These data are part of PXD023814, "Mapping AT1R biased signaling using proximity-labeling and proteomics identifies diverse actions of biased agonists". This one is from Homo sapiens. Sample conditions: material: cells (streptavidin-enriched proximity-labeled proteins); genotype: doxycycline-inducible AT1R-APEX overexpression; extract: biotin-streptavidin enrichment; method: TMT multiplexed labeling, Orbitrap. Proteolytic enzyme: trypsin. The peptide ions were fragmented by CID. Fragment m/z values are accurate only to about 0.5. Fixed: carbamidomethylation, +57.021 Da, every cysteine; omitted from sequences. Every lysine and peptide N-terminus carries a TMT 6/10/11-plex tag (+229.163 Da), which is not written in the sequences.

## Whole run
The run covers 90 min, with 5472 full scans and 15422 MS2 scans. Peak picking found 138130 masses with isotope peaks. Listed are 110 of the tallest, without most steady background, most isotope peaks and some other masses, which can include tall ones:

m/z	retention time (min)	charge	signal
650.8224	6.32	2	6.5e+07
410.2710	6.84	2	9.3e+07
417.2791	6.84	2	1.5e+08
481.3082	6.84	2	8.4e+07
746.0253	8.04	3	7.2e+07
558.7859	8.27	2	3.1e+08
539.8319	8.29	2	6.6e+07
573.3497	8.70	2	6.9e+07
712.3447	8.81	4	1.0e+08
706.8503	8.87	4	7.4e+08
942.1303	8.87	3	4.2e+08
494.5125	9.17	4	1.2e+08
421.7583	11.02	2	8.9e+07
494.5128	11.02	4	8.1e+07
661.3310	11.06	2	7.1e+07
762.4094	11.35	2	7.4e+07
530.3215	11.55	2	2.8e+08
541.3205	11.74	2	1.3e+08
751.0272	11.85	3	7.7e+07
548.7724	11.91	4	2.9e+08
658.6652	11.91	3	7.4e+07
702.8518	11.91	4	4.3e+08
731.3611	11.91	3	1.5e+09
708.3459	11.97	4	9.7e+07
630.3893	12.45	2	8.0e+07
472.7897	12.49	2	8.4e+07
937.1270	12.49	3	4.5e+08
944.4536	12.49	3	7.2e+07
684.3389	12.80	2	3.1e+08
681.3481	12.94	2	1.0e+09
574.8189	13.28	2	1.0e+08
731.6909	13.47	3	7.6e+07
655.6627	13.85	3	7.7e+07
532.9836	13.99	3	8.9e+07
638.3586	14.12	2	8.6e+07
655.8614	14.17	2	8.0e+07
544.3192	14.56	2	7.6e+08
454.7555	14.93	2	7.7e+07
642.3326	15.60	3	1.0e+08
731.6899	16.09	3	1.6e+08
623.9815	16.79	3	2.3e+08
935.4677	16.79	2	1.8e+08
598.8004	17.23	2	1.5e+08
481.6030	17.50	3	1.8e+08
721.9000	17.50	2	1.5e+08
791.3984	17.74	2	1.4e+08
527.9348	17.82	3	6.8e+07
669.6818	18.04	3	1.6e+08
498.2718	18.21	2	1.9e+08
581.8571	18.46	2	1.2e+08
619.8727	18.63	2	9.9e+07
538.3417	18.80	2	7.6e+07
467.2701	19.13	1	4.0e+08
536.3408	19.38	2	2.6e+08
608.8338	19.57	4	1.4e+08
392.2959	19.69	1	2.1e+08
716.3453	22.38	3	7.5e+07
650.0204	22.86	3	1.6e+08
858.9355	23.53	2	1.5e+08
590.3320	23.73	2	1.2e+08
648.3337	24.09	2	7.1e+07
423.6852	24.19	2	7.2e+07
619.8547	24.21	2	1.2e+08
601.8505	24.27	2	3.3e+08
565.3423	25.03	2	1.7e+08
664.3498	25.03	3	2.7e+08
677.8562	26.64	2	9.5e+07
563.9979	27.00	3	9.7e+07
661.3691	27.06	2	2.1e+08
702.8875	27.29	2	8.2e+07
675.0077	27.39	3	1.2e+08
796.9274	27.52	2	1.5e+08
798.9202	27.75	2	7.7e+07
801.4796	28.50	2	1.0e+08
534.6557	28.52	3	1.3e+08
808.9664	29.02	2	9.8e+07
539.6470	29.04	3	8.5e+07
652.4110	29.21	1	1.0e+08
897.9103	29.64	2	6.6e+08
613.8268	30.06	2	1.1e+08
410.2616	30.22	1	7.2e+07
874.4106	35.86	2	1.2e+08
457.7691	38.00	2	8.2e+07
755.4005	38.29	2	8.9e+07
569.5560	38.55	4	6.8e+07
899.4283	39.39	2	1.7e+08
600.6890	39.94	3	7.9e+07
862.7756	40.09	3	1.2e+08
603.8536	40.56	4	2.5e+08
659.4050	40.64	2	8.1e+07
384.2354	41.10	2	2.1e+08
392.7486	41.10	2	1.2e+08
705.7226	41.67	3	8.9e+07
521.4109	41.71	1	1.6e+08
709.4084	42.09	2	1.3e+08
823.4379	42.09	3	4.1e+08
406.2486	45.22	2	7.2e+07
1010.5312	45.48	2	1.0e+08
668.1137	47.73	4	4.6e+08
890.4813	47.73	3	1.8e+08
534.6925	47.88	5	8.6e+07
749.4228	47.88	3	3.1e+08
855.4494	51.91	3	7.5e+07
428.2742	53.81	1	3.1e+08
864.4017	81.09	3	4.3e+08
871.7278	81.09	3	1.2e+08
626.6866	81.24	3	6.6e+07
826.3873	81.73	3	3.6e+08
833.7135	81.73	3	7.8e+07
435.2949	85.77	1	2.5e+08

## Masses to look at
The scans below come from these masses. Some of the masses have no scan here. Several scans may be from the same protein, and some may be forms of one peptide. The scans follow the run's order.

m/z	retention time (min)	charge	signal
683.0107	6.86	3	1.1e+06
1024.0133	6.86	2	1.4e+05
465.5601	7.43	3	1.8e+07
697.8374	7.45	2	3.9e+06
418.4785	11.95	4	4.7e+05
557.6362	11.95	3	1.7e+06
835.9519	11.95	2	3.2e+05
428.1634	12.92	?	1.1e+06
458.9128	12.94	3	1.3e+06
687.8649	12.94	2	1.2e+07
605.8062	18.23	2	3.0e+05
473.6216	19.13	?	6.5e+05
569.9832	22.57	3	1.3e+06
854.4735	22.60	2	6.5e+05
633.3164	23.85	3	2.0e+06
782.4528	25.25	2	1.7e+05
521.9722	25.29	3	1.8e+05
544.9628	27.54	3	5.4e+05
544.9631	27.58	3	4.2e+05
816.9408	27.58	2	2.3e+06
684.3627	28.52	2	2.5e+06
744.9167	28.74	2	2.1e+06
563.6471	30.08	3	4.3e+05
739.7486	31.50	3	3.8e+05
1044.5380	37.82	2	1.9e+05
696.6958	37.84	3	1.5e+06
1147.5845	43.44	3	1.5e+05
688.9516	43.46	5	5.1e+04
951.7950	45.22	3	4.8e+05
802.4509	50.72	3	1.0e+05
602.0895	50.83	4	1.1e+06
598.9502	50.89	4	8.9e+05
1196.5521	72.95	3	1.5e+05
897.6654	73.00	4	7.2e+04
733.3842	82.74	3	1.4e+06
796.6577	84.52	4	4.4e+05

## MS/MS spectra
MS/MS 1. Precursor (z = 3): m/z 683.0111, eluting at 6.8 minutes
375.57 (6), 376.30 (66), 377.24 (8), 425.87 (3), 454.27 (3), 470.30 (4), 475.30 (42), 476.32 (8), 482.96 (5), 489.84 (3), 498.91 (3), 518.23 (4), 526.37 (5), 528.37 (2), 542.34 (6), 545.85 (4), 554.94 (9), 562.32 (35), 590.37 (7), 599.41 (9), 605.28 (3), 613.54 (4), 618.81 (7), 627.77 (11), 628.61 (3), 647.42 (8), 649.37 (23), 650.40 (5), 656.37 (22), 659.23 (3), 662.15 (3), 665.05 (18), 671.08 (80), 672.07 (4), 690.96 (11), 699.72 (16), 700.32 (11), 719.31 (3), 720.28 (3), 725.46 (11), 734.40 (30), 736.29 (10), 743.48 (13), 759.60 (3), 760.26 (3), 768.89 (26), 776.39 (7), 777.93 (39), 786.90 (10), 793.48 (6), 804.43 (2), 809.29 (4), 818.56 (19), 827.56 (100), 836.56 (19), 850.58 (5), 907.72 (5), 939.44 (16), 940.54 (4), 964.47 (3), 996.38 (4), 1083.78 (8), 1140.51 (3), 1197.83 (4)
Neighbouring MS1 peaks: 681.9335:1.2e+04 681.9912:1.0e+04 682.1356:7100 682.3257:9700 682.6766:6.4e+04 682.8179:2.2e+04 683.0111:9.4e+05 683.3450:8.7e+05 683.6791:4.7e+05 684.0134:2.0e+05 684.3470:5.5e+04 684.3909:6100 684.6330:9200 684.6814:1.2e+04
Assignment: GGSSSGGGYGSGGGGSSSVK (0.99)
Protein: Keratin, type II cytoskeletal 2 epidermal (KRT2, P35908) (or a close relative), a common contaminant
What each peak is: 376.30 is y_1, 377.24 is y_1 isotope, 454.27 is y_8++, 475.30 is y_2, 476.32 is y_2 isotope, 518.23 is b_4, 526.37 is y_10++, 542.34 is b_11++, 554.94 is y_11++, 562.32 is y_3, 599.41 is b_13++, 605.28 is b_5, 647.42 is b_15-H2O++, 649.37 is y_4, 650.40 is y_4 isotope, 656.37 is b_15++, 665.05 is y_13++, 690.96 is b_16-H2O++, 699.72 is b_16++, 719.31 is b_7, 734.40 is b_17-H2O++, 736.29 is y_5, 743.48 is b_17++, 777.93 is b_18-H2O++, 786.90 is b_18++, 793.48 is y_6, 827.56 is b_19-H2O++, 836.56 is b_19++, 850.58 is y_7, 939.44 is b_9, 940.54 is b_9 isotope, 964.47 is y_9, 996.38 is b_10, 1140.51 is b_12

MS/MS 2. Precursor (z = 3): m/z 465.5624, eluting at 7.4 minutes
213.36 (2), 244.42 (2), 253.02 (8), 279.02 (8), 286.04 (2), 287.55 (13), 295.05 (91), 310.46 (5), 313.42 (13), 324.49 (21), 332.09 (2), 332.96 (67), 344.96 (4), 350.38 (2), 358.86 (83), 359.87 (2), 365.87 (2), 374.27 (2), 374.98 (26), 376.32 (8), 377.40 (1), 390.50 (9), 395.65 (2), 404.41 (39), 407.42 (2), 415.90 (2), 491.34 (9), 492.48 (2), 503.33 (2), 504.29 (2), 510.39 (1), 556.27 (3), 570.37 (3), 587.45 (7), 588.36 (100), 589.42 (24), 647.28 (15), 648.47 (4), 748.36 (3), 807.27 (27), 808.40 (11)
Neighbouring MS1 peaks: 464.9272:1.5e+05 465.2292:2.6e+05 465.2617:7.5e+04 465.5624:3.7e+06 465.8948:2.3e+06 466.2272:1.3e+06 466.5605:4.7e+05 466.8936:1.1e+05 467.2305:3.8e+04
Assignment: CPCCPDK (0.99)
Protein: Lipolysis-stimulated lipoprotein receptor (LSR, Q86X29)
What each peak is: 295.05 is y_3++, 374.98 is y_4++, 376.32 is y_1, 377.40 is y_1 isotope, 404.41 is b_4++, 491.34 is y_2, 492.48 is y_2 isotope, 503.33 is y_6++, 570.37 is y_3-H2O, 588.36 is y_3, 589.42 is y_3 isotope, 647.28 is b_3, 648.47 is b_3 isotope, 748.36 is y_4, 807.27 is b_4, 808.40 is b_4 isotope

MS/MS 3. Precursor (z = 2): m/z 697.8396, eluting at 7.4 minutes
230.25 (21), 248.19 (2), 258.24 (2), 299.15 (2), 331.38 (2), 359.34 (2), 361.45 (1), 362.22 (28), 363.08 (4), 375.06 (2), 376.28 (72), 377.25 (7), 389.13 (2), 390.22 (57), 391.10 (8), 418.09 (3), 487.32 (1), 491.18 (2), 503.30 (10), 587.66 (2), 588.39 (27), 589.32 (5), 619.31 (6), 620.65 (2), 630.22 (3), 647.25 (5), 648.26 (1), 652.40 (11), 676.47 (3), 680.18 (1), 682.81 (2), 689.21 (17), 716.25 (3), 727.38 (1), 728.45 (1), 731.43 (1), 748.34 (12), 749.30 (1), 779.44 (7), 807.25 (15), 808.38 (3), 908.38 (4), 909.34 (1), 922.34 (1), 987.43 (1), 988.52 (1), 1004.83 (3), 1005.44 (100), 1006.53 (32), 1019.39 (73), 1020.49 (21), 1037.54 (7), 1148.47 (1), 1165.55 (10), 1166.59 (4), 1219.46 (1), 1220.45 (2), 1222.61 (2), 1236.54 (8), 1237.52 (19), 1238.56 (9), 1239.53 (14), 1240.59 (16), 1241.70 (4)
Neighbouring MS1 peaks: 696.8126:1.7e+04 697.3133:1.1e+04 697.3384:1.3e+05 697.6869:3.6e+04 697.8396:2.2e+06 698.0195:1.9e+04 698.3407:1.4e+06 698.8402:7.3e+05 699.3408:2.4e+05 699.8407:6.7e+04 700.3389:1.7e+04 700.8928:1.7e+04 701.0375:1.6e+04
The same neutral mass as scan 2, in a different charge state and at about the same time. Shared peaks include scan 2's b_3, b_4, y_1, y_3, y_4 and y_6++.
Assignment: CPCCPDK (0.99)
Protein: Lipolysis-stimulated lipoprotein receptor (LSR, Q86X29)
What each peak is: 359.34 is y_1-NH3, 362.22 is a_1, 376.28 is y_1, 377.25 is y_1 isotope, 390.22 is b_1, 391.10 is b_1 isotope, 503.30 is y_6++, 588.39 is y_3, 589.32 is y_3 isotope, 619.31 is a_3, 630.22 is b_3-NH3, 647.25 is b_3, 648.26 is b_3 isotope, 748.34 is y_4, 749.30 is y_4 isotope, 807.25 is b_4, 808.38 is b_4 isotope, 908.38 is y_5, 909.34 is y_5 isotope, 1005.44 is y_6, 1006.53 is y_6 isotope, 1019.39 is b_6, 1020.49 is b_6 isotope

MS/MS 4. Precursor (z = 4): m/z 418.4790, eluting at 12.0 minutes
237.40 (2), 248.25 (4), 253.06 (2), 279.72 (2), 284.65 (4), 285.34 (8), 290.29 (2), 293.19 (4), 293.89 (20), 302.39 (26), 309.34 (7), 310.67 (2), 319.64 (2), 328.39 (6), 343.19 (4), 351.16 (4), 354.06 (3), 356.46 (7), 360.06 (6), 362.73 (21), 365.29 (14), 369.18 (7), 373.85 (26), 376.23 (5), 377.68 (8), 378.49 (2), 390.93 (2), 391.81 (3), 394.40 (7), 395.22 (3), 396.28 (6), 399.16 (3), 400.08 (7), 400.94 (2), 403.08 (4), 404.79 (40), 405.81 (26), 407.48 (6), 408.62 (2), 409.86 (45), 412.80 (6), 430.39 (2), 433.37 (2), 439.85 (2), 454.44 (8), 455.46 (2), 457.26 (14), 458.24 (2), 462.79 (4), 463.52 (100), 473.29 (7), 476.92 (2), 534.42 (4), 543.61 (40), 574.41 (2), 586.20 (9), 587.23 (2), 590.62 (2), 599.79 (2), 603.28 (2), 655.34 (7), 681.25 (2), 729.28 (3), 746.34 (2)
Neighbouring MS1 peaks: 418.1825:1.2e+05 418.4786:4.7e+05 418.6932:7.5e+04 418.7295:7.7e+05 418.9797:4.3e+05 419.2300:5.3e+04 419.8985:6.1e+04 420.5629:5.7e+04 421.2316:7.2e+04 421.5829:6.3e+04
Assignment: LNECVDHTPK (0.99)
Protein: Glutathione S-transferase omega-1 (GSTO1, P78417)
What each peak is: 293.89 is b_3++, 343.19 is b_1, 362.73 is y_7+++, 373.85 is b_4++, 376.23 is y_1, 404.79 is y_5-H2O++, 454.44 is y_6-H2O++, 457.26 is b_2, 458.24 is b_2 isotope, 463.52 is y_6++, 473.29 is y_2, 543.61 is y_7++, 586.20 is b_3, 587.23 is b_3 isotope, 746.34 is b_4

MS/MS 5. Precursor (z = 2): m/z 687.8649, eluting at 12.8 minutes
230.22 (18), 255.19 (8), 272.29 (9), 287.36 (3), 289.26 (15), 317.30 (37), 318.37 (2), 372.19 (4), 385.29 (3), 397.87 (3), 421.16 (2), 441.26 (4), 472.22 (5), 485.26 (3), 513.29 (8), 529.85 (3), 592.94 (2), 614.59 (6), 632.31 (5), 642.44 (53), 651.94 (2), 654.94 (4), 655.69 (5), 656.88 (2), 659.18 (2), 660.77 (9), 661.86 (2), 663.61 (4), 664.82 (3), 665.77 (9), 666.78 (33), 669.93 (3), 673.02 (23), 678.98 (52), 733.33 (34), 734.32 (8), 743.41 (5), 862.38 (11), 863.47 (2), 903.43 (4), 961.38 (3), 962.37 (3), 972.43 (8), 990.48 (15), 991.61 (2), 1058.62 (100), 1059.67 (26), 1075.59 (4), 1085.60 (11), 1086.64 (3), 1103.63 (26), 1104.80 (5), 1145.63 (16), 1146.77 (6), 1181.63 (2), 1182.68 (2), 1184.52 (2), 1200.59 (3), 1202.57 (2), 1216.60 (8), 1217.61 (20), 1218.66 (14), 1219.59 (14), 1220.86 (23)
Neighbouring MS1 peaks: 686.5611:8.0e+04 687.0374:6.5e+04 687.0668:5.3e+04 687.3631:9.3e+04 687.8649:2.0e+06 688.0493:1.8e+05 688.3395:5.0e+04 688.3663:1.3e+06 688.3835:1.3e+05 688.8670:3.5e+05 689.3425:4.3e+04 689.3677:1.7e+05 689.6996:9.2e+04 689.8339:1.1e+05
Assignment: SPVETCSIPR (0.99)
Protein: GRB2-associated-binding protein 1 (GAB1, Q13480)
What each peak is: 255.19 is y_2-NH3, 272.29 is y_2, 289.26 is a_1, 317.30 is b_1, 385.29 is y_3, 485.26 is a_3, 513.29 is b_3, 529.85 is y_9++, 632.31 is y_5, 642.44 is b_4, 678.98 is parent-H2O++, 733.33 is y_6, 734.32 is y_6 isotope, 743.41 is b_5, 862.38 is y_7, 863.47 is y_7 isotope, 903.43 is b_6, 972.43 is b_7-H2O, 990.48 is b_7, 991.61 is b_7 isotope, 1058.62 is y_9, 1059.67 is y_9 isotope, 1075.59 is a_8, 1085.60 is b_8-H2O, 1086.64 is b_8-H2O isotope, 1103.63 is b_8, 1104.80 is b_8 isotope, 1182.68 is b_9-H2O, 1200.59 is b_9

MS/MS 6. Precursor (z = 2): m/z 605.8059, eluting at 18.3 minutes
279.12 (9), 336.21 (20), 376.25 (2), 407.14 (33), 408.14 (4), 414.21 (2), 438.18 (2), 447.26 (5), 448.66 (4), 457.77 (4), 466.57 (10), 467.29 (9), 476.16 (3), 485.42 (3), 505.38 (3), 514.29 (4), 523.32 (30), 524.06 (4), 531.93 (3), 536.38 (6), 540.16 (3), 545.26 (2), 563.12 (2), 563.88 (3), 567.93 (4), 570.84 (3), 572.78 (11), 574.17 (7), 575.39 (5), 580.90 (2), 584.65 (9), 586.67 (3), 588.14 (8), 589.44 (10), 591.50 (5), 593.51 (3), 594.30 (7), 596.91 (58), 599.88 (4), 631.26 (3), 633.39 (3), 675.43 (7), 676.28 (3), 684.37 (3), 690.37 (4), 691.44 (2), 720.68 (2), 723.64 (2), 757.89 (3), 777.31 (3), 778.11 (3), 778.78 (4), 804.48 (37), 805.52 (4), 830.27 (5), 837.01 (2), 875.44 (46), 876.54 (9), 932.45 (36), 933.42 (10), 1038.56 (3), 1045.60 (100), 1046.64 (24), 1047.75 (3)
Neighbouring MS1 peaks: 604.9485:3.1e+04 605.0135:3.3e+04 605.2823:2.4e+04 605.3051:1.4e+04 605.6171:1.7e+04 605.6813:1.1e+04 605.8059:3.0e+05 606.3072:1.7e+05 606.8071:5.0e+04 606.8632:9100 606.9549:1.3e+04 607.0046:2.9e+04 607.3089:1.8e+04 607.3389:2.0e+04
Assignment: AICTEAGLM[Oxidation] (0.99)
Protein: 26S proteasome regulatory subunit 4 (PSMC1, P62191)
What each peak is: 279.12 is y_2, 336.21 is y_3, 407.14 is y_4, 408.14 is y_4 isotope, 414.21 is b_2, 596.91 is parent-H2O++, 675.43 is b_4, 676.28 is b_4 isotope, 804.48 is b_5, 805.52 is b_5 isotope, 875.44 is b_6, 876.54 is b_6 isotope, 932.45 is b_7, 933.42 is b_7 isotope, 1045.60 is b_8, 1046.64 is b_8 isotope

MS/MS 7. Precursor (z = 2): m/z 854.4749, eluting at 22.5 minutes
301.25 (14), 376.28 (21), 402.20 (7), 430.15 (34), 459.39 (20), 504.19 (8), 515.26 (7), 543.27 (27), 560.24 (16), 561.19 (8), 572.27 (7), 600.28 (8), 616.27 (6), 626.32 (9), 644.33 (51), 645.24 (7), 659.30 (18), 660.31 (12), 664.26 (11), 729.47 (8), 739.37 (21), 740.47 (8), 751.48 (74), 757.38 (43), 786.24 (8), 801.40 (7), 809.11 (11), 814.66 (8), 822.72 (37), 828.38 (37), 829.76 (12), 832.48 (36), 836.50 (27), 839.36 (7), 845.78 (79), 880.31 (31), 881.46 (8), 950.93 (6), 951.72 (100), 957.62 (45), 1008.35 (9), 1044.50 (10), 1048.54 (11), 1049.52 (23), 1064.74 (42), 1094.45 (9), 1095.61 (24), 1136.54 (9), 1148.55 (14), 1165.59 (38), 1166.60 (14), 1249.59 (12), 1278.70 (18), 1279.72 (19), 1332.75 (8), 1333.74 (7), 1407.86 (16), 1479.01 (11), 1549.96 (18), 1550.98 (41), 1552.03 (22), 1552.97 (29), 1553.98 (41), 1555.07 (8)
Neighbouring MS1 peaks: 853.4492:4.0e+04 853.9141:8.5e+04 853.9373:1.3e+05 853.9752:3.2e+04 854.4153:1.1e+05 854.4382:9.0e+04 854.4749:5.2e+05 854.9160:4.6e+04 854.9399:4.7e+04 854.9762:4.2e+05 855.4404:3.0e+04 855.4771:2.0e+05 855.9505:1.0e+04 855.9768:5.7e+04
Assignment: AELTIAESCQK (0.99)
Protein: Transmembrane protein 132E (TMEM132E, Q6IEE7)
What each peak is: 301.25 is b_1, 376.28 is y_1, 402.20 is a_2, 430.15 is b_2, 504.19 is y_2, 515.26 is a_3, 543.27 is b_3, 616.27 is a_4, 626.32 is b_4-H2O, 644.33 is b_4, 645.24 is b_4 isotope, 664.26 is y_3, 729.47 is a_5, 739.37 is b_5-H2O, 740.47 is b_5-H2O isotope, 751.48 is y_4, 757.38 is b_5, 828.38 is b_6, 845.78 is parent-H2O++, 880.31 is y_5, 881.46 is y_5 isotope, 951.72 is y_6, 957.62 is b_7, 1044.50 is b_8, 1064.74 is y_7, 1148.55 is y_8-NH3, 1165.59 is y_8, 1166.60 is y_8 isotope, 1278.70 is y_9, 1332.75 is b_10, 1333.74 is b_10 isotope, 1407.86 is y_10

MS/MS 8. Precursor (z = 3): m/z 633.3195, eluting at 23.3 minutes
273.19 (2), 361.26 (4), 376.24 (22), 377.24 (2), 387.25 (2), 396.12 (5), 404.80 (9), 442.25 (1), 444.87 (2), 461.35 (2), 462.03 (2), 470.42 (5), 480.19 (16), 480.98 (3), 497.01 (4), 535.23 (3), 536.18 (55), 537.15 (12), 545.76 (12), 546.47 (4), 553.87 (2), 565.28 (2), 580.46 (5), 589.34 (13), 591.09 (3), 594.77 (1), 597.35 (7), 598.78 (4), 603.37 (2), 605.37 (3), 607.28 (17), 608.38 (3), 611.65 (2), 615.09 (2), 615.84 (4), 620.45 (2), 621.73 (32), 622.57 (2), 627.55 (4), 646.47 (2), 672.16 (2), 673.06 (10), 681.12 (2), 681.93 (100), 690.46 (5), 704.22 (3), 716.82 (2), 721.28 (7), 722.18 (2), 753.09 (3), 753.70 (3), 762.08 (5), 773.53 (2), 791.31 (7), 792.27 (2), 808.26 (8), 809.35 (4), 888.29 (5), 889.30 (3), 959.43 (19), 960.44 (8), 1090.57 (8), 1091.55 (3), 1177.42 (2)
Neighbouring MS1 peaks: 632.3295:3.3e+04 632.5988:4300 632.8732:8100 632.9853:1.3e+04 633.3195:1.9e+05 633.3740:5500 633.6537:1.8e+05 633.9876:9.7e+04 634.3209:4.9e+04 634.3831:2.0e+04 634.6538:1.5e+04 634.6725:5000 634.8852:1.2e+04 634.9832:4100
Assignment: LVDDTDAMSNACK (0.99)
Protein: Leptin receptor overlapping transcript-like 1 (LEPROTL1, O95214)
What each peak is: 361.26 is y_4++, 376.24 is y_1, 377.24 is y_1 isotope, 404.80 is y_5++, 442.25 is b_2, 480.19 is b_7++, 536.18 is y_2, 537.15 is y_2 isotope, 545.76 is b_8++, 589.34 is b_9++ or y_3-H2O, 607.28 is y_3, 608.38 is y_3 isotope, 673.06 is b_11-H2O++, 681.93 is b_11++, 721.28 is y_4, 722.18 is y_4 isotope, 791.31 is y_5-NH3, 792.27 is y_5-NH3 isotope, 808.26 is y_5, 809.35 is y_5 isotope, 888.29 is b_6, 889.30 is b_6 isotope, 959.43 is b_7, 960.44 is b_7 isotope, 1090.57 is b_8, 1091.55 is b_8 isotope, 1177.42 is b_9

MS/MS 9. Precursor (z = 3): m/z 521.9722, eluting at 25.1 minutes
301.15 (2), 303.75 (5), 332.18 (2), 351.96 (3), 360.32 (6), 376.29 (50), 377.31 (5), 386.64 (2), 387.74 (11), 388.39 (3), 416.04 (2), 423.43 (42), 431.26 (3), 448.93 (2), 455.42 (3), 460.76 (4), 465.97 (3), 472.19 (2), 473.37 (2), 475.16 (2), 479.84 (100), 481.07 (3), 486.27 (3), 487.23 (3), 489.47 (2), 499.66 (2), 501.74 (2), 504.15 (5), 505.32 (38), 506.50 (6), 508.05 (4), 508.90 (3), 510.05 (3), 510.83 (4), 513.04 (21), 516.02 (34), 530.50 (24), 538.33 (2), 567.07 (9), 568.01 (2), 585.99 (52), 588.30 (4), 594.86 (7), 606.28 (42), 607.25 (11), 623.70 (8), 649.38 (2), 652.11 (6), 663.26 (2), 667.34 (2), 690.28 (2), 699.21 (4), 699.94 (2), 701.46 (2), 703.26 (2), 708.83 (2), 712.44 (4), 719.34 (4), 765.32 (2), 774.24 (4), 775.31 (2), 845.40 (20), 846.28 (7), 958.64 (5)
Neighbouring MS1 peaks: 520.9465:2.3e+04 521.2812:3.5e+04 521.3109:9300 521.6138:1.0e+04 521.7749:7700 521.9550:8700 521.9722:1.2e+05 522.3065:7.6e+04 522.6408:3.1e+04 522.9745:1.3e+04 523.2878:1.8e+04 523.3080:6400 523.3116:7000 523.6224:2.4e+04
Assignment: SDGTIAAITEK (0.99)
Protein: Sodium- and chloride-dependent GABA transporter 3 (SLC6A11, P48066)
What each peak is: 376.29 is y_1, 377.31 is y_1 isotope, 387.74 is b_6++, 423.43 is b_7++, 431.26 is y_6++, 479.84 is b_8++, 505.32 is y_2, 506.50 is y_2 isotope, 516.02 is parent-H2O+++, 530.50 is b_9++, 567.07 is y_9++, 585.99 is b_10-H2O++, 588.30 is y_3-H2O, 594.86 is b_10++, 606.28 is y_3, 607.25 is y_3 isotope, 719.34 is y_4, 845.40 is b_7, 846.28 is b_7 isotope, 958.64 is b_8

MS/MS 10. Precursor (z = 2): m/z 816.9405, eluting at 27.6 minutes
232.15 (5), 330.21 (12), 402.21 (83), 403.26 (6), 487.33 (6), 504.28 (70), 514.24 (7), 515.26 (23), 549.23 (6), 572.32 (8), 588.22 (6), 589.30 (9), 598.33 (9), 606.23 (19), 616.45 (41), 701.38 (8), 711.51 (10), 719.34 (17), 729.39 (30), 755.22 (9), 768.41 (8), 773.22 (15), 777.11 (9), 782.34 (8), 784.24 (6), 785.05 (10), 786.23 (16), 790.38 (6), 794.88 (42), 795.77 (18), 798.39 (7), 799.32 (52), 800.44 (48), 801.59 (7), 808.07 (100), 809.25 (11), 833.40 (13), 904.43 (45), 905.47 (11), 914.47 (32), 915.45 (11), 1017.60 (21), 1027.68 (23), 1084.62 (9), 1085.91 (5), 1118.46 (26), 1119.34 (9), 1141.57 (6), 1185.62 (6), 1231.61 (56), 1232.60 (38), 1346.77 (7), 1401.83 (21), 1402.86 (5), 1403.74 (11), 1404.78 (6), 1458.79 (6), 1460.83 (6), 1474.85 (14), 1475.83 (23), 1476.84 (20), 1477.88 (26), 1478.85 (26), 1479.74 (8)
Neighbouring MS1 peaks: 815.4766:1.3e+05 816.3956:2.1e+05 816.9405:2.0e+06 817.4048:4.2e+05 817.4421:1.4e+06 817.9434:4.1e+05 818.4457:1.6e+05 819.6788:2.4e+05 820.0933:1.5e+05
Assignment: GDLTIANLGTSEGR (0.99)
Protein: Hepatocyte growth factor receptor (MET, P08581)
What each peak is: 232.15 is y_2, 402.21 is b_2, 403.26 is b_2 isotope, 487.33 is a_3, 515.26 is b_3, 549.23 is y_5, 588.22 is y_6-H2O, 589.30 is y_6-NH3, 598.33 is b_4-H2O, 606.23 is y_6, 616.45 is y_12++ or b_4, 701.38 is a_5 or y_7-H2O, 711.51 is b_5-H2O, 719.34 is y_7, 729.39 is b_5, 782.34 is b_6-H2O, 808.07 is parent-H2O++, 833.40 is y_8, 904.43 is y_9, 905.47 is y_9 isotope, 914.47 is b_7, 915.45 is b_7 isotope, 1017.60 is y_10, 1027.68 is b_8, 1084.62 is b_9, 1118.46 is y_11, 1119.34 is y_11 isotope, 1185.62 is b_10, 1231.61 is y_12, 1232.60 is y_12 isotope, 1346.77 is y_13, 1401.83 is b_12, 1402.86 is b_12 isotope, 1458.79 is b_13

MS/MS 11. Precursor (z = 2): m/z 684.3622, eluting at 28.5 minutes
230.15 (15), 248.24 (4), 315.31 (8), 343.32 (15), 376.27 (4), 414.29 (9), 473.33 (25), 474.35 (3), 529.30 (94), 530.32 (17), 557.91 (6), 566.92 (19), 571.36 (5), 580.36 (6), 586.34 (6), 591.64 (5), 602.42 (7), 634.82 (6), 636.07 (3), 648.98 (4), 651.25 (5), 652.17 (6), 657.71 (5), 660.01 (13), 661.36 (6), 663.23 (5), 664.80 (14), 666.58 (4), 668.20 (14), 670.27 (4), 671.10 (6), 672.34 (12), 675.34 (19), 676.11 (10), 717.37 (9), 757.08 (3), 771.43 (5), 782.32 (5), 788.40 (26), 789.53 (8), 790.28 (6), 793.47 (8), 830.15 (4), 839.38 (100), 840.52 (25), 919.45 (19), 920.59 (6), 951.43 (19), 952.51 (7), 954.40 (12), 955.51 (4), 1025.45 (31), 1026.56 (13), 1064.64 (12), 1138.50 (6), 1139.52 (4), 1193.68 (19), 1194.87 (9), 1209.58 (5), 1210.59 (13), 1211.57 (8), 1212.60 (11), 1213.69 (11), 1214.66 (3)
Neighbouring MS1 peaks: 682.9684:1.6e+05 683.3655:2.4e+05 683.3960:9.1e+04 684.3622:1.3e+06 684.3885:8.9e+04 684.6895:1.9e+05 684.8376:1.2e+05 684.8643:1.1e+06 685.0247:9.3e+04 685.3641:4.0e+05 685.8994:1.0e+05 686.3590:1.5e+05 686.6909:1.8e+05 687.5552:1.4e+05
Assignment: IADGMAYIER (0.99)
Protein: Tyrosine-protein kinase Yes (YES1, P07947)
What each peak is: 315.31 is a_1, 343.32 is b_1, 414.29 is b_2, 529.30 is b_3, 530.32 is b_3 isotope, 580.36 is y_4, 586.34 is b_4, 651.25 is y_5, 675.34 is parent-H2O++, 717.37 is b_5, 782.32 is y_6, 788.40 is b_6, 789.53 is b_6 isotope, 839.38 is y_7, 840.52 is y_7 isotope, 951.43 is b_7, 952.51 is b_7 isotope, 954.40 is y_8, 955.51 is y_8 isotope, 1025.45 is y_9, 1026.56 is y_9 isotope, 1064.64 is b_8, 1193.68 is b_9, 1194.87 is b_9 isotope

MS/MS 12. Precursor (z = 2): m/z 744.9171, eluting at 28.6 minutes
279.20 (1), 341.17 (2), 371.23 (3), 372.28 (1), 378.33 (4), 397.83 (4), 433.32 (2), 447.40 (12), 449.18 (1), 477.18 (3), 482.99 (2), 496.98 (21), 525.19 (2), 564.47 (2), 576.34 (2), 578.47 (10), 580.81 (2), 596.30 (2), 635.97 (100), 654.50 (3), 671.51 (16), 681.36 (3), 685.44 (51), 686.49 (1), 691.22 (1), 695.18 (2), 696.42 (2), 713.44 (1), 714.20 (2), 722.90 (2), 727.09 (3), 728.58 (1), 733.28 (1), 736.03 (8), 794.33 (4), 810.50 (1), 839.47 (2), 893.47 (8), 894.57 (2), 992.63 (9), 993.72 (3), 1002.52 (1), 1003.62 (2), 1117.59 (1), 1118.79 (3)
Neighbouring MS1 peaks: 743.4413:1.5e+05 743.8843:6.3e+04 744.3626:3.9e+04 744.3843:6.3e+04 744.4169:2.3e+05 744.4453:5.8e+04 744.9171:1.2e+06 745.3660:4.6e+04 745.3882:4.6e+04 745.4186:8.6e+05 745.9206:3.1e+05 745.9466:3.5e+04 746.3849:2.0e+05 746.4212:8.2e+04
Assignment: GTHGVIVVYDVT (0.99)
Protein: Ras-related protein Rab-35 (RAB35, Q15286)
What each peak is: 397.83 is b_6++, 447.40 is b_7++, 496.98 is y_4 or b_8++, 578.47 is b_9++, 635.97 is b_10++, 681.36 is b_5, 685.44 is b_11++, 695.18 is y_6, 736.03 is parent-H2O++, 794.33 is b_6, 893.47 is b_7, 894.57 is b_7 isotope, 992.63 is b_8, 993.72 is b_8 isotope

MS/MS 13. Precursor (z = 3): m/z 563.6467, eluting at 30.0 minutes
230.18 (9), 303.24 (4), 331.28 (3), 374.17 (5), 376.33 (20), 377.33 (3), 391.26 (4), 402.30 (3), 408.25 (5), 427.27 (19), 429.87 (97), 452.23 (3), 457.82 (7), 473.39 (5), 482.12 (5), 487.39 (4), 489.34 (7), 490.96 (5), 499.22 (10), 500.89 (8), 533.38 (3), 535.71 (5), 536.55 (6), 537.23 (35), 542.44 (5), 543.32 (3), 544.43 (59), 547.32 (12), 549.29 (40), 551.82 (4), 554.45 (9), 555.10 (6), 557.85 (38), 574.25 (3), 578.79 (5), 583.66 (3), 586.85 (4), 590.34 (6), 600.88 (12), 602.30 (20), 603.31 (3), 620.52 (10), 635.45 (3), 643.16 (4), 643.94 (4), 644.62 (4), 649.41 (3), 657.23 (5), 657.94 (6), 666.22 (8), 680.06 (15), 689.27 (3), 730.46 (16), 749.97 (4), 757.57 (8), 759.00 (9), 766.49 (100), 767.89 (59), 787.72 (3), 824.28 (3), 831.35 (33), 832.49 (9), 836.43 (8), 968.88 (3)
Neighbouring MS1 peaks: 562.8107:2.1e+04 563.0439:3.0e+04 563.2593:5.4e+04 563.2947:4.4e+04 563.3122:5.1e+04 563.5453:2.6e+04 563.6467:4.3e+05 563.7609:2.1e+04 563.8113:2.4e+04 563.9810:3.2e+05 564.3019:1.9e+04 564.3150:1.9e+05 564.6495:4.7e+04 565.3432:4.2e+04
Assignment: TAAENDFVTLK, carrying a sodium ion in place of a proton (+21.982 Da) at an undetermined site (0.90)
Protein: Keratin, type II cytoskeletal 2 epidermal (KRT2, P35908) (or a close relative), a common contaminant
What each peak is: 303.24 is a_1, 331.28 is b_1, 374.17 is a_2, 376.33 is y_1, 377.33 is y_1 isotope, 402.30 is b_2, 427.27 is b_6++, 473.39 is b_3, 487.39 is y_6++, 489.34 is y_2, 544.43 is y_7++, 557.85 is parent-H2O+++, 590.34 is y_3, 600.88 is b_9++, 602.30 is b_4, 603.31 is b_4 isotope, 680.06 is y_10++, 836.43 is y_5

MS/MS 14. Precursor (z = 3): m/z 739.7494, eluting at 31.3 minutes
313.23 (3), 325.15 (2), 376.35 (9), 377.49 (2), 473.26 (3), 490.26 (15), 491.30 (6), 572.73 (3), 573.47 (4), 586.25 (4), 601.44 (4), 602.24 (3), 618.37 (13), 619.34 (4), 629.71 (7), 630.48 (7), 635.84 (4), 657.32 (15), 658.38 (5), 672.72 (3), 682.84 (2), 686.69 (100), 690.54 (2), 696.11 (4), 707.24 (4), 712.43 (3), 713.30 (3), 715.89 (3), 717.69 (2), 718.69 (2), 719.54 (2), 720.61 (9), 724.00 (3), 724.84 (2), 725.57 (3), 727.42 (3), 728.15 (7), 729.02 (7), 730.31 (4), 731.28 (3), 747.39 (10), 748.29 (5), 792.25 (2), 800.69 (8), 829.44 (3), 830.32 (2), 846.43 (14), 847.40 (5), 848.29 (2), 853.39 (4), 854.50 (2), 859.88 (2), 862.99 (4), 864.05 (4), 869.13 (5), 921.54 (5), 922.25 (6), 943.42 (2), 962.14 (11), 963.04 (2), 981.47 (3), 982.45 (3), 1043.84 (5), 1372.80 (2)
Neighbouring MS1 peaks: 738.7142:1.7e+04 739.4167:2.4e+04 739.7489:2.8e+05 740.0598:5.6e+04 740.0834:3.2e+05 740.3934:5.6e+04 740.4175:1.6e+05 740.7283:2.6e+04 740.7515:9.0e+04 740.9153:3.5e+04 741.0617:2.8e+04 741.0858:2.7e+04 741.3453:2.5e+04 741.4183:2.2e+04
Assignment: QEVAPVQYNIVEQNK (0.99)
Protein: Roundabout homolog 1 (ROBO1, Q9Y6N7)
What each peak is: 376.35 is y_1, 377.49 is y_1 isotope, 473.26 is y_2-NH3, 490.26 is y_2, 572.73 is b_8++, 586.25 is b_3, 618.37 is y_3, 619.34 is y_3 isotope, 657.32 is b_4, 658.38 is b_4 isotope, 686.69 is b_10++, 730.31 is y_4-NH3, 747.39 is y_4, 748.29 is y_4 isotope, 829.44 is y_5-NH3, 846.43 is y_5, 847.40 is y_5 isotope, 853.39 is b_6, 854.50 is b_6 isotope, 981.47 is b_7

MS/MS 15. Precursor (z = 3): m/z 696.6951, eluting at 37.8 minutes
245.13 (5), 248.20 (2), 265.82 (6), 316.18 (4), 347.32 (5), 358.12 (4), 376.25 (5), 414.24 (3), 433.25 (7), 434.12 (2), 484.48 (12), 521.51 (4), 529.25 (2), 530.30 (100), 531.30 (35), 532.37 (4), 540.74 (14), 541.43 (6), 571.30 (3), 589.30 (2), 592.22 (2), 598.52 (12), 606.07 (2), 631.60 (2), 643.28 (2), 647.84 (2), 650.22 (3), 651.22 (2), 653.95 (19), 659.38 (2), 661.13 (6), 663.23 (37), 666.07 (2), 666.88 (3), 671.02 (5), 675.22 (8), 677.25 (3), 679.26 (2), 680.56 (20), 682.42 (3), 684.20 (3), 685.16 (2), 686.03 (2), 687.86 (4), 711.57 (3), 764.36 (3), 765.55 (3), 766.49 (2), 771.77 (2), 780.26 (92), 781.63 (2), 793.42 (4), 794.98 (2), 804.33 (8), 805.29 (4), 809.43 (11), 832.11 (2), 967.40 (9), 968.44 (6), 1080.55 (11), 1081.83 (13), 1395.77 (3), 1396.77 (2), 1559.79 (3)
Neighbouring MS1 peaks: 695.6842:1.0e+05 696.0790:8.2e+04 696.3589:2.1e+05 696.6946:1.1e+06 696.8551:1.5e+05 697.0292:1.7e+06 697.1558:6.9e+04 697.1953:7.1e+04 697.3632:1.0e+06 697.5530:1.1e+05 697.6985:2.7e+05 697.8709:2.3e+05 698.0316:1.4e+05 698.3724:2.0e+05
Assignment: AITCEYLDEAYPGK (0.99)
Protein: Glutathione S-transferase omega-1 (GSTO1, P78417)
What each peak is: 265.82 is y_3++, 347.32 is y_4++, 376.25 is y_1, 414.24 is b_2, 433.25 is y_2, 434.12 is y_2 isotope, 484.48 is b_6++, 530.30 is y_3, 531.30 is y_3 isotope, 540.74 is b_7++, 589.30 is b_8-H2O++, 598.52 is b_8++, 653.95 is b_9-H2O++, 663.23 is b_9++, 764.36 is y_5, 780.26 is b_11++, 804.33 is b_5, 805.29 is b_5 isotope, 967.40 is b_6, 968.44 is b_6 isotope, 1080.55 is b_7

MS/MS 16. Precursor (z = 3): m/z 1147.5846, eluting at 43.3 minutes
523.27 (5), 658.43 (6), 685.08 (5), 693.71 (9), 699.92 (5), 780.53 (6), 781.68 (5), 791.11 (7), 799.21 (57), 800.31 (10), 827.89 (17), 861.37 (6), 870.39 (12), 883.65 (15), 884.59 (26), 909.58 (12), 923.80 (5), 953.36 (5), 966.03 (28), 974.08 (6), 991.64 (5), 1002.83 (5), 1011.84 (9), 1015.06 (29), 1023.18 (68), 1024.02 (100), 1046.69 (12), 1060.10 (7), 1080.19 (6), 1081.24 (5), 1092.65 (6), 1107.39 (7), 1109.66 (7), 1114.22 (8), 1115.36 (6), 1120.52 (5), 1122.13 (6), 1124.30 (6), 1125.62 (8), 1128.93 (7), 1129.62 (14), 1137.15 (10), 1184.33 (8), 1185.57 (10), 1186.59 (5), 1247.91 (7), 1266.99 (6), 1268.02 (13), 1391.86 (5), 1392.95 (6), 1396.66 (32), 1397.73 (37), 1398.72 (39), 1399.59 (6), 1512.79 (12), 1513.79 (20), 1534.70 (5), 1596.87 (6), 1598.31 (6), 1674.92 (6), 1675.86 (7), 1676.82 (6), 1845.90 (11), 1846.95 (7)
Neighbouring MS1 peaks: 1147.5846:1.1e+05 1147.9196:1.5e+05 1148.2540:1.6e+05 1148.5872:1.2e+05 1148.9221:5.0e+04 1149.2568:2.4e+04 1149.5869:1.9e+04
Assignment: AKPEGALQNNDGLYDPDCDESGLFK (0.99)
Protein: Epithelial cell adhesion molecule (EPCAM, P16422)
What each peak is: 523.27 is y_2, 658.43 is b_2, 780.53 is y_5, 799.21 is b_11++, 827.89 is b_12++, 884.59 is b_4, 909.58 is y_6, 1023.18 is b_15++, 1125.62 is b_7, 1396.66 is y_10, 1596.87 is b_11, 1674.92 is y_12, 1675.86 is y_12 isotope

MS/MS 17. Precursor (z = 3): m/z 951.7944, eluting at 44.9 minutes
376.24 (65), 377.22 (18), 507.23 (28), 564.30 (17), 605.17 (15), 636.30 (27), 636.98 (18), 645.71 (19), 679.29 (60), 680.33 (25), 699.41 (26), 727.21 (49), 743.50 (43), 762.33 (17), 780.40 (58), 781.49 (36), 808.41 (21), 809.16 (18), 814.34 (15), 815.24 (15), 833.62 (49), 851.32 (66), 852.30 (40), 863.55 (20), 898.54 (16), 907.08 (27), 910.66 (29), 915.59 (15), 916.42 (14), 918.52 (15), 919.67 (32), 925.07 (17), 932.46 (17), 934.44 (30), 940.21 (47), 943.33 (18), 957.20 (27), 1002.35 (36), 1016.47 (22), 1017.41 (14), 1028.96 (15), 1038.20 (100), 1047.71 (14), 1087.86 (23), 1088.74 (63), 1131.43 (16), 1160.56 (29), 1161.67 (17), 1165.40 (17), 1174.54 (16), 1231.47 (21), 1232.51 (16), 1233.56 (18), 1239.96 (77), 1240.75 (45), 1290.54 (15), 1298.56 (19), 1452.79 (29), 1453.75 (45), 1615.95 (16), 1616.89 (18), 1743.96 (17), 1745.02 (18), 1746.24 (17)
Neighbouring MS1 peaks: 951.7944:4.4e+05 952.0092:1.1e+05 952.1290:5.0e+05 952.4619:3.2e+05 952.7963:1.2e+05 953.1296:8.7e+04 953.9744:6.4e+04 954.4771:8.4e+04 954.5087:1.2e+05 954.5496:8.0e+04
Assignment: IQDLDTTDTGYYQCVATN[Deamidated]GMK (0.98)
Protein: Tyrosine-protein kinase transmembrane receptor ROR2 (ROR2, Q01974)
What each peak is: 376.24 is y_1, 377.22 is y_1 isotope, 507.23 is y_2, 564.30 is y_3, 636.30 is b_10-H2O++, 645.71 is b_10++, 679.29 is y_4, 680.33 is y_4 isotope, 699.41 is b_4, 727.21 is b_11++, 762.33 is y_5-H2O, 780.40 is y_5, 781.49 is y_5 isotope, 808.41 is b_12++, 814.34 is b_5, 851.32 is y_6, 852.30 is y_6 isotope, 863.55 is b_13-H2O++, 915.59 is b_6, 919.67 is y_14++, 932.46 is y_7-H2O, 1002.35 is b_15++, 1016.47 is b_7, 1017.41 is b_7 isotope, 1087.86 is b_17++, 1131.43 is b_8, 1239.96 is b_20++, 1452.79 is b_11

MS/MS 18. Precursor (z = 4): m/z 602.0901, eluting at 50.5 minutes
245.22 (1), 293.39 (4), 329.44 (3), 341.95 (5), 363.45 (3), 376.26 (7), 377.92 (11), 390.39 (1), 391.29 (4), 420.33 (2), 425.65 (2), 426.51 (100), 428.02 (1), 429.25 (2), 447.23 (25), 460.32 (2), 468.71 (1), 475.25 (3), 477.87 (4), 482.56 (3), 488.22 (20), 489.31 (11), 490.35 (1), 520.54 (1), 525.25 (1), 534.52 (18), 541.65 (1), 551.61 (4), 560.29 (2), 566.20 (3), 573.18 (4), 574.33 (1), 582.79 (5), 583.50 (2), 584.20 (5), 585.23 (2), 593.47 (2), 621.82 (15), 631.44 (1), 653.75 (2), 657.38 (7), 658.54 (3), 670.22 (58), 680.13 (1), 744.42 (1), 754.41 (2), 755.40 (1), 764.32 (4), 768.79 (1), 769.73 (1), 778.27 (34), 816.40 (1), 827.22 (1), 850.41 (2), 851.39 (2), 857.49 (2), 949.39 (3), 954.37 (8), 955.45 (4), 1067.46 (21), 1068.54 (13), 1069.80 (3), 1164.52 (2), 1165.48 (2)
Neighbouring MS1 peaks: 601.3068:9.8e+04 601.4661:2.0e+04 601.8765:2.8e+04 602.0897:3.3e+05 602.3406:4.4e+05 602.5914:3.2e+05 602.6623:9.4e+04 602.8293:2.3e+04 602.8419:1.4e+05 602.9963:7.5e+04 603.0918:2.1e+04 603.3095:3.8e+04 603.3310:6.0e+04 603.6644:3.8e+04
Assignment: ETYTDDLPPPPVPPPAIK (0.99)
Protein: Roundabout homolog 1 (ROBO1, Q9Y6N7)
What each peak is: 376.26 is y_1, 377.92 is y_5++, 426.51 is y_6++, 460.32 is b_2, 489.31 is y_2, 490.35 is y_2 isotope, 534.52 is b_7++, 560.29 is y_3, 621.82 is y_10++, 657.38 is y_4, 658.54 is y_4 isotope, 670.22 is y_11++, 754.41 is y_5, 755.40 is y_5 isotope, 778.27 is b_12++, 954.37 is b_6, 955.45 is b_6 isotope, 1067.46 is b_7, 1068.54 is b_7 isotope

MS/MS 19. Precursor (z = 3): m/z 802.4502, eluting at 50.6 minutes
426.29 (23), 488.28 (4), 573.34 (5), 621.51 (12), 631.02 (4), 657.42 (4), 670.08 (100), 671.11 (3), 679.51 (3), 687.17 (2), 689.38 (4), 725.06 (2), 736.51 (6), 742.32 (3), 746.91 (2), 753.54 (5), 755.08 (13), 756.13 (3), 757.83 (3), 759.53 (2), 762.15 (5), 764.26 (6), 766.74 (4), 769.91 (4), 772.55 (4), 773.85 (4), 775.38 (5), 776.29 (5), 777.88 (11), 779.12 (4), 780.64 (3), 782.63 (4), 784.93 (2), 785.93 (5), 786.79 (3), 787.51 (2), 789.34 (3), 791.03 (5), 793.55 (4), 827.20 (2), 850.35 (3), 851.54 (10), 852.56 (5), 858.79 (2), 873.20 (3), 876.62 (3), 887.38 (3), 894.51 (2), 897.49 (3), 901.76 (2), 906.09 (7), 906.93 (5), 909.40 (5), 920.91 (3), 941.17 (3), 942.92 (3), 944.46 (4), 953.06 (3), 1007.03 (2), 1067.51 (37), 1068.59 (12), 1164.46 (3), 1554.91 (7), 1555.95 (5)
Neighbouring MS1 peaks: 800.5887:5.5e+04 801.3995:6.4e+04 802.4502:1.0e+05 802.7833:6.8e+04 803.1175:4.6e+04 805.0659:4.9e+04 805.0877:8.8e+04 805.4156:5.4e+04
The same neutral mass as scan 18, in a different charge state and at about the same time. Shared peaks include scan 18's b_7, b_12++, y_4, y_6++, y_10++ and y_11++.
Assignment: ETYTDDLPPPPVPPPAIK (0.90)
Protein: Roundabout homolog 1 (ROBO1, Q9Y6N7)
What each peak is: 426.29 is y_6++, 621.51 is y_10++, 657.42 is y_4, 670.08 is y_11++, 736.51 is y_5-H2O, 777.88 is b_12++, 851.54 is y_6, 852.56 is y_6 isotope, 1067.51 is b_7, 1068.59 is b_7 isotope, 1164.46 is b_8, 1554.91 is b_12, 1555.95 is b_12 isotope

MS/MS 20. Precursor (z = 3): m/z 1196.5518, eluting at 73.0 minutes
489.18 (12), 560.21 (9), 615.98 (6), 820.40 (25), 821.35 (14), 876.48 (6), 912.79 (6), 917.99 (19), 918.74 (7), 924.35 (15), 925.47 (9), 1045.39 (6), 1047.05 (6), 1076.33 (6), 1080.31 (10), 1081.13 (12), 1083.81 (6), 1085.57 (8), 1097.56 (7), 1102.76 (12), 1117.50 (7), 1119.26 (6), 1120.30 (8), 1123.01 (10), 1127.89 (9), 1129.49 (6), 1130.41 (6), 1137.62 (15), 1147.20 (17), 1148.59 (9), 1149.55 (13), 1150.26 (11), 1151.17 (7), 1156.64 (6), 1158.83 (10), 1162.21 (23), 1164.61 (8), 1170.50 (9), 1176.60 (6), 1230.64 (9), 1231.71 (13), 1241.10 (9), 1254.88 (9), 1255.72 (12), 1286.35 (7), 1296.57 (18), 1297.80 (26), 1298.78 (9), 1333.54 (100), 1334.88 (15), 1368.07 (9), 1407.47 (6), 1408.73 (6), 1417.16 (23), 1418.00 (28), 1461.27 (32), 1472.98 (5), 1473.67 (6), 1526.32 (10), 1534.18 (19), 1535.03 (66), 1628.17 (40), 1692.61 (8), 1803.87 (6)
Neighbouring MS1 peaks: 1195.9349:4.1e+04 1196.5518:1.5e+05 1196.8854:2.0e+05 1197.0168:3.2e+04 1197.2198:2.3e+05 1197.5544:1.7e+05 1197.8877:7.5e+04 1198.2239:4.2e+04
Assignment: CVAPYPSLLSSEDNADDEVDTRPASFWETS (0.90)
Protein: Hepatocyte growth factor receptor (MET, P08581)
What each peak is: 489.18 is b_2, 560.21 is b_3, 820.40 is b_5, 821.35 is b_5 isotope, 924.35 is y_8, 925.47 is y_8 isotope, 1117.50 is b_8, 1137.62 is b_19-H2O++, 1170.50 is y_21-H2O++, 1230.64 is b_9, 1254.88 is b_21++, 1296.57 is y_11, 1417.16 is b_24++, 1534.18 is b_26++

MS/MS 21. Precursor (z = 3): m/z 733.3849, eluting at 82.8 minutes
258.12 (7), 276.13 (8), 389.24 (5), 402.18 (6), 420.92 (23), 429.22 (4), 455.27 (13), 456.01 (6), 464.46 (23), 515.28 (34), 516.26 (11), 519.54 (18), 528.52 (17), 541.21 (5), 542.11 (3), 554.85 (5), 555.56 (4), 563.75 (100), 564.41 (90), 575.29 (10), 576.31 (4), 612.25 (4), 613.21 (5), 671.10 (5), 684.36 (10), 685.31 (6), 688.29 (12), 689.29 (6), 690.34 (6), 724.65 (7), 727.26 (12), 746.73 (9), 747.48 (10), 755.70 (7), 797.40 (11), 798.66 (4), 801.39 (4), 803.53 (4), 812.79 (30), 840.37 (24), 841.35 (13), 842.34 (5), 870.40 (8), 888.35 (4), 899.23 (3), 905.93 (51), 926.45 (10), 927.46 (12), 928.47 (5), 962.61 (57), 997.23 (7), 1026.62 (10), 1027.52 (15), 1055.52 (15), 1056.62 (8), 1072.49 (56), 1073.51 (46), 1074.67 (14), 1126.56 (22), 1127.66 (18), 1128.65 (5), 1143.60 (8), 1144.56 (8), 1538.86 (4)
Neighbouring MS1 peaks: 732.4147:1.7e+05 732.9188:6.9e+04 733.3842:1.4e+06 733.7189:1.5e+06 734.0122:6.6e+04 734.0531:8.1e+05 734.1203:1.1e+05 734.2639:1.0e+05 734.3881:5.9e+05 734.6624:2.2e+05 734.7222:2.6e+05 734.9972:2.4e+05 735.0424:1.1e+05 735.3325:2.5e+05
Assignment: GDIPDLSQAPSSLLDALEQ (0.99)
Protein: Phosphatidylinositol-binding clathrin assembly protein (PICALM, Q13492)
What each peak is: 276.13 is y_2, 389.24 is y_3, 402.18 is b_2, 420.92 is b_6++, 464.46 is b_7++, 515.28 is b_3, 516.26 is b_3 isotope, 554.85 is b_9-H2O++, 563.75 is b_9++, 575.29 is y_5, 576.31 is y_5 isotope, 688.29 is y_6, 689.29 is y_6 isotope, 690.34 is b_12-H2O++, 727.26 is b_5, 801.39 is y_7, 803.53 is b_14-H2O++, 812.79 is b_14++, 840.37 is b_6, 841.35 is b_6 isotope, 870.40 is y_8-H2O or b_15++, 888.35 is y_8, 905.93 is b_16++, 927.46 is b_7, 928.47 is b_7 isotope, 1026.62 is b_18++, 1027.52 is a_8, 1055.52 is b_8, 1056.62 is b_8 isotope, 1072.49 is y_10, 1073.51 is y_10 isotope, 1126.56 is b_9, 1127.66 is b_9 isotope, 1143.60 is y_11

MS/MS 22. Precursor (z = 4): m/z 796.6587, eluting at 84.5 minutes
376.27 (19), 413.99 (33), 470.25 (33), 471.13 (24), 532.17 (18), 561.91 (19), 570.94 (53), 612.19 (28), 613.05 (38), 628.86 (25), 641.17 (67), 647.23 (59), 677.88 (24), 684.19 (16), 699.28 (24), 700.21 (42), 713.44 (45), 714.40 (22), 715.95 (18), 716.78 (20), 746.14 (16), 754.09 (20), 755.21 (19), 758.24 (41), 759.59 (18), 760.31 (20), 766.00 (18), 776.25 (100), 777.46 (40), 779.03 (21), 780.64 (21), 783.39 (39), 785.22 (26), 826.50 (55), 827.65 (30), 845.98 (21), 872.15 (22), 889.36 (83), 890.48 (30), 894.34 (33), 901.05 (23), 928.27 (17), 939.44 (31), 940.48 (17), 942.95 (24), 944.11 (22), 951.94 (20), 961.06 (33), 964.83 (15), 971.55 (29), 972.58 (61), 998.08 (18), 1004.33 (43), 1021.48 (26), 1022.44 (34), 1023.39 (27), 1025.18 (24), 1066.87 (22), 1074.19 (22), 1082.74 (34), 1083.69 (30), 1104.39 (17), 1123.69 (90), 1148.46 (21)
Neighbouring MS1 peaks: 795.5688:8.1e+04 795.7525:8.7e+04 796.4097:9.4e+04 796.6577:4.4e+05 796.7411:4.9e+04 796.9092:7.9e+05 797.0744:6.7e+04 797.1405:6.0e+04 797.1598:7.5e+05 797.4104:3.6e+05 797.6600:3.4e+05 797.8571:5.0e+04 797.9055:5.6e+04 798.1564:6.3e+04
Assignment: QILEILNSTGVEYETFDILEDEEVR (0.99)
Protein: Glutaredoxin-3 (GLRX3, O76003)
What each peak is: 532.17 is y_4, 647.23 is y_5, 713.44 is b_4, 714.40 is b_4 isotope, 776.25 is y_6, 826.50 is b_5, 827.65 is b_5 isotope, 889.36 is y_7, 890.48 is y_7 isotope, 894.34 is y_14++, 901.05 is b_14-H2O++, 939.44 is b_6, 940.48 is b_6 isotope, 1022.44 is y_17++, 1025.18 is b_16-H2O++, 1082.74 is b_17-H2O++

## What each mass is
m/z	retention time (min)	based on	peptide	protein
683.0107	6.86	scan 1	GGSSSGGGYGSGGGGSSSVK	KRT2 (or a close relative), a contaminant
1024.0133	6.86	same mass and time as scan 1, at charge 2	GGSSSGGGYGSGGGGSSSVK	KRT2 (or a close relative), a contaminant
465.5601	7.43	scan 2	CPCCPDK	LSR
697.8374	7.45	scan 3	CPCCPDK	LSR
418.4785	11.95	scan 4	LNECVDHTPK	GSTO1
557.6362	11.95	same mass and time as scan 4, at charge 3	LNECVDHTPK	GSTO1
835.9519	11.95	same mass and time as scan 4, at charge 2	LNECVDHTPK	GSTO1
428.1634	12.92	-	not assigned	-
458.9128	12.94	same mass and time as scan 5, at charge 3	SPVETCSIPR	GAB1
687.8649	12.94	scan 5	SPVETCSIPR	GAB1
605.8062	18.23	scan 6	AICTEAGLM[Oxidation]	PSMC1
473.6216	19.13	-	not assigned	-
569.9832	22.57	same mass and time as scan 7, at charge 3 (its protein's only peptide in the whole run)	AELTIAESCQK	TMEM132E (rests on one peptide)
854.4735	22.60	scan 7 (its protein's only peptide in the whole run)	AELTIAESCQK	TMEM132E (rests on one peptide)
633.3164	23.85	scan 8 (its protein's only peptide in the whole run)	LVDDTDAMSNACK	LEPROTL1 (rests on one peptide)
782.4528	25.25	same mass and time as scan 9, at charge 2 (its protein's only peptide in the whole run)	SDGTIAAITEK	SLC6A11 (rests on one peptide)
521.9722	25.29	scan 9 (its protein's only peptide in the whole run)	SDGTIAAITEK	SLC6A11 (rests on one peptide)
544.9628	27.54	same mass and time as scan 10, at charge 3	GDLTIANLGTSEGR	MET
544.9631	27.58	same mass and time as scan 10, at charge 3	GDLTIANLGTSEGR	MET
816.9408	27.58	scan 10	GDLTIANLGTSEGR	MET
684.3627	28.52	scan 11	IADGMAYIER	YES1
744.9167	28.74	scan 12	GTHGVIVVYDVT	RAB35
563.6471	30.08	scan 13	TAAENDFVTLK with a sodium ion in place of a proton (+21.982 Da); the site is not settled	KRT2 (or a close relative), a contaminant
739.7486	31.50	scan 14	QEVAPVQYNIVEQNK	ROBO1
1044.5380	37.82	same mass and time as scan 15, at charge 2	AITCEYLDEAYPGK	GSTO1
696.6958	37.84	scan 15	AITCEYLDEAYPGK	GSTO1
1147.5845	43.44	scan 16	AKPEGALQNNDGLYDPDCDESGLFK	EPCAM
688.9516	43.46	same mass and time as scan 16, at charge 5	AKPEGALQNNDGLYDPDCDESGLFK	EPCAM
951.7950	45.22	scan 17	IQDLDTTDTGYYQCVATN[Deamidated]GMK	ROR2
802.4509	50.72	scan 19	ETYTDDLPPPPVPPPAIK	ROBO1
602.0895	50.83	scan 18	ETYTDDLPPPPVPPPAIK	ROBO1
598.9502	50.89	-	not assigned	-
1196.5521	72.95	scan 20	CVAPYPSLLSSEDNADDEVDTRPASFWETS	MET
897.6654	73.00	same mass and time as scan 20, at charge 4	CVAPYPSLLSSEDNADDEVDTRPASFWETS	MET
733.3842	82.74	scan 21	GDIPDLSQAPSSLLDALEQ	PICALM
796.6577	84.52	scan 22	QILEILNSTGVEYETFDILEDEEVR	GLRX3

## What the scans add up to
- Scans 1 and 13: 2 peptides of Keratin, type II cytoskeletal 2 epidermal (KRT2, P35908), a common contaminant. These scans cover residues 276-286 and 604-623 of its 639 residues.
- Scans 4 and 15: 2 peptides of Glutathione S-transferase omega-1 (GSTO1, P78417). These scans cover residues 87-100 and 189-198 of its 241 residues.
- Scans 10 and 20: 2 peptides of Hepatocyte growth factor receptor (MET, P08581). These scans cover residues 448-461 and 1361-1390 of its 1390 residues.
- Scans 14, 18 and 19: 2 peptides of Roundabout homolog 1 (ROBO1, Q9Y6N7). These scans cover residues 1107-1121 and 1474-1491 of its 1651 residues.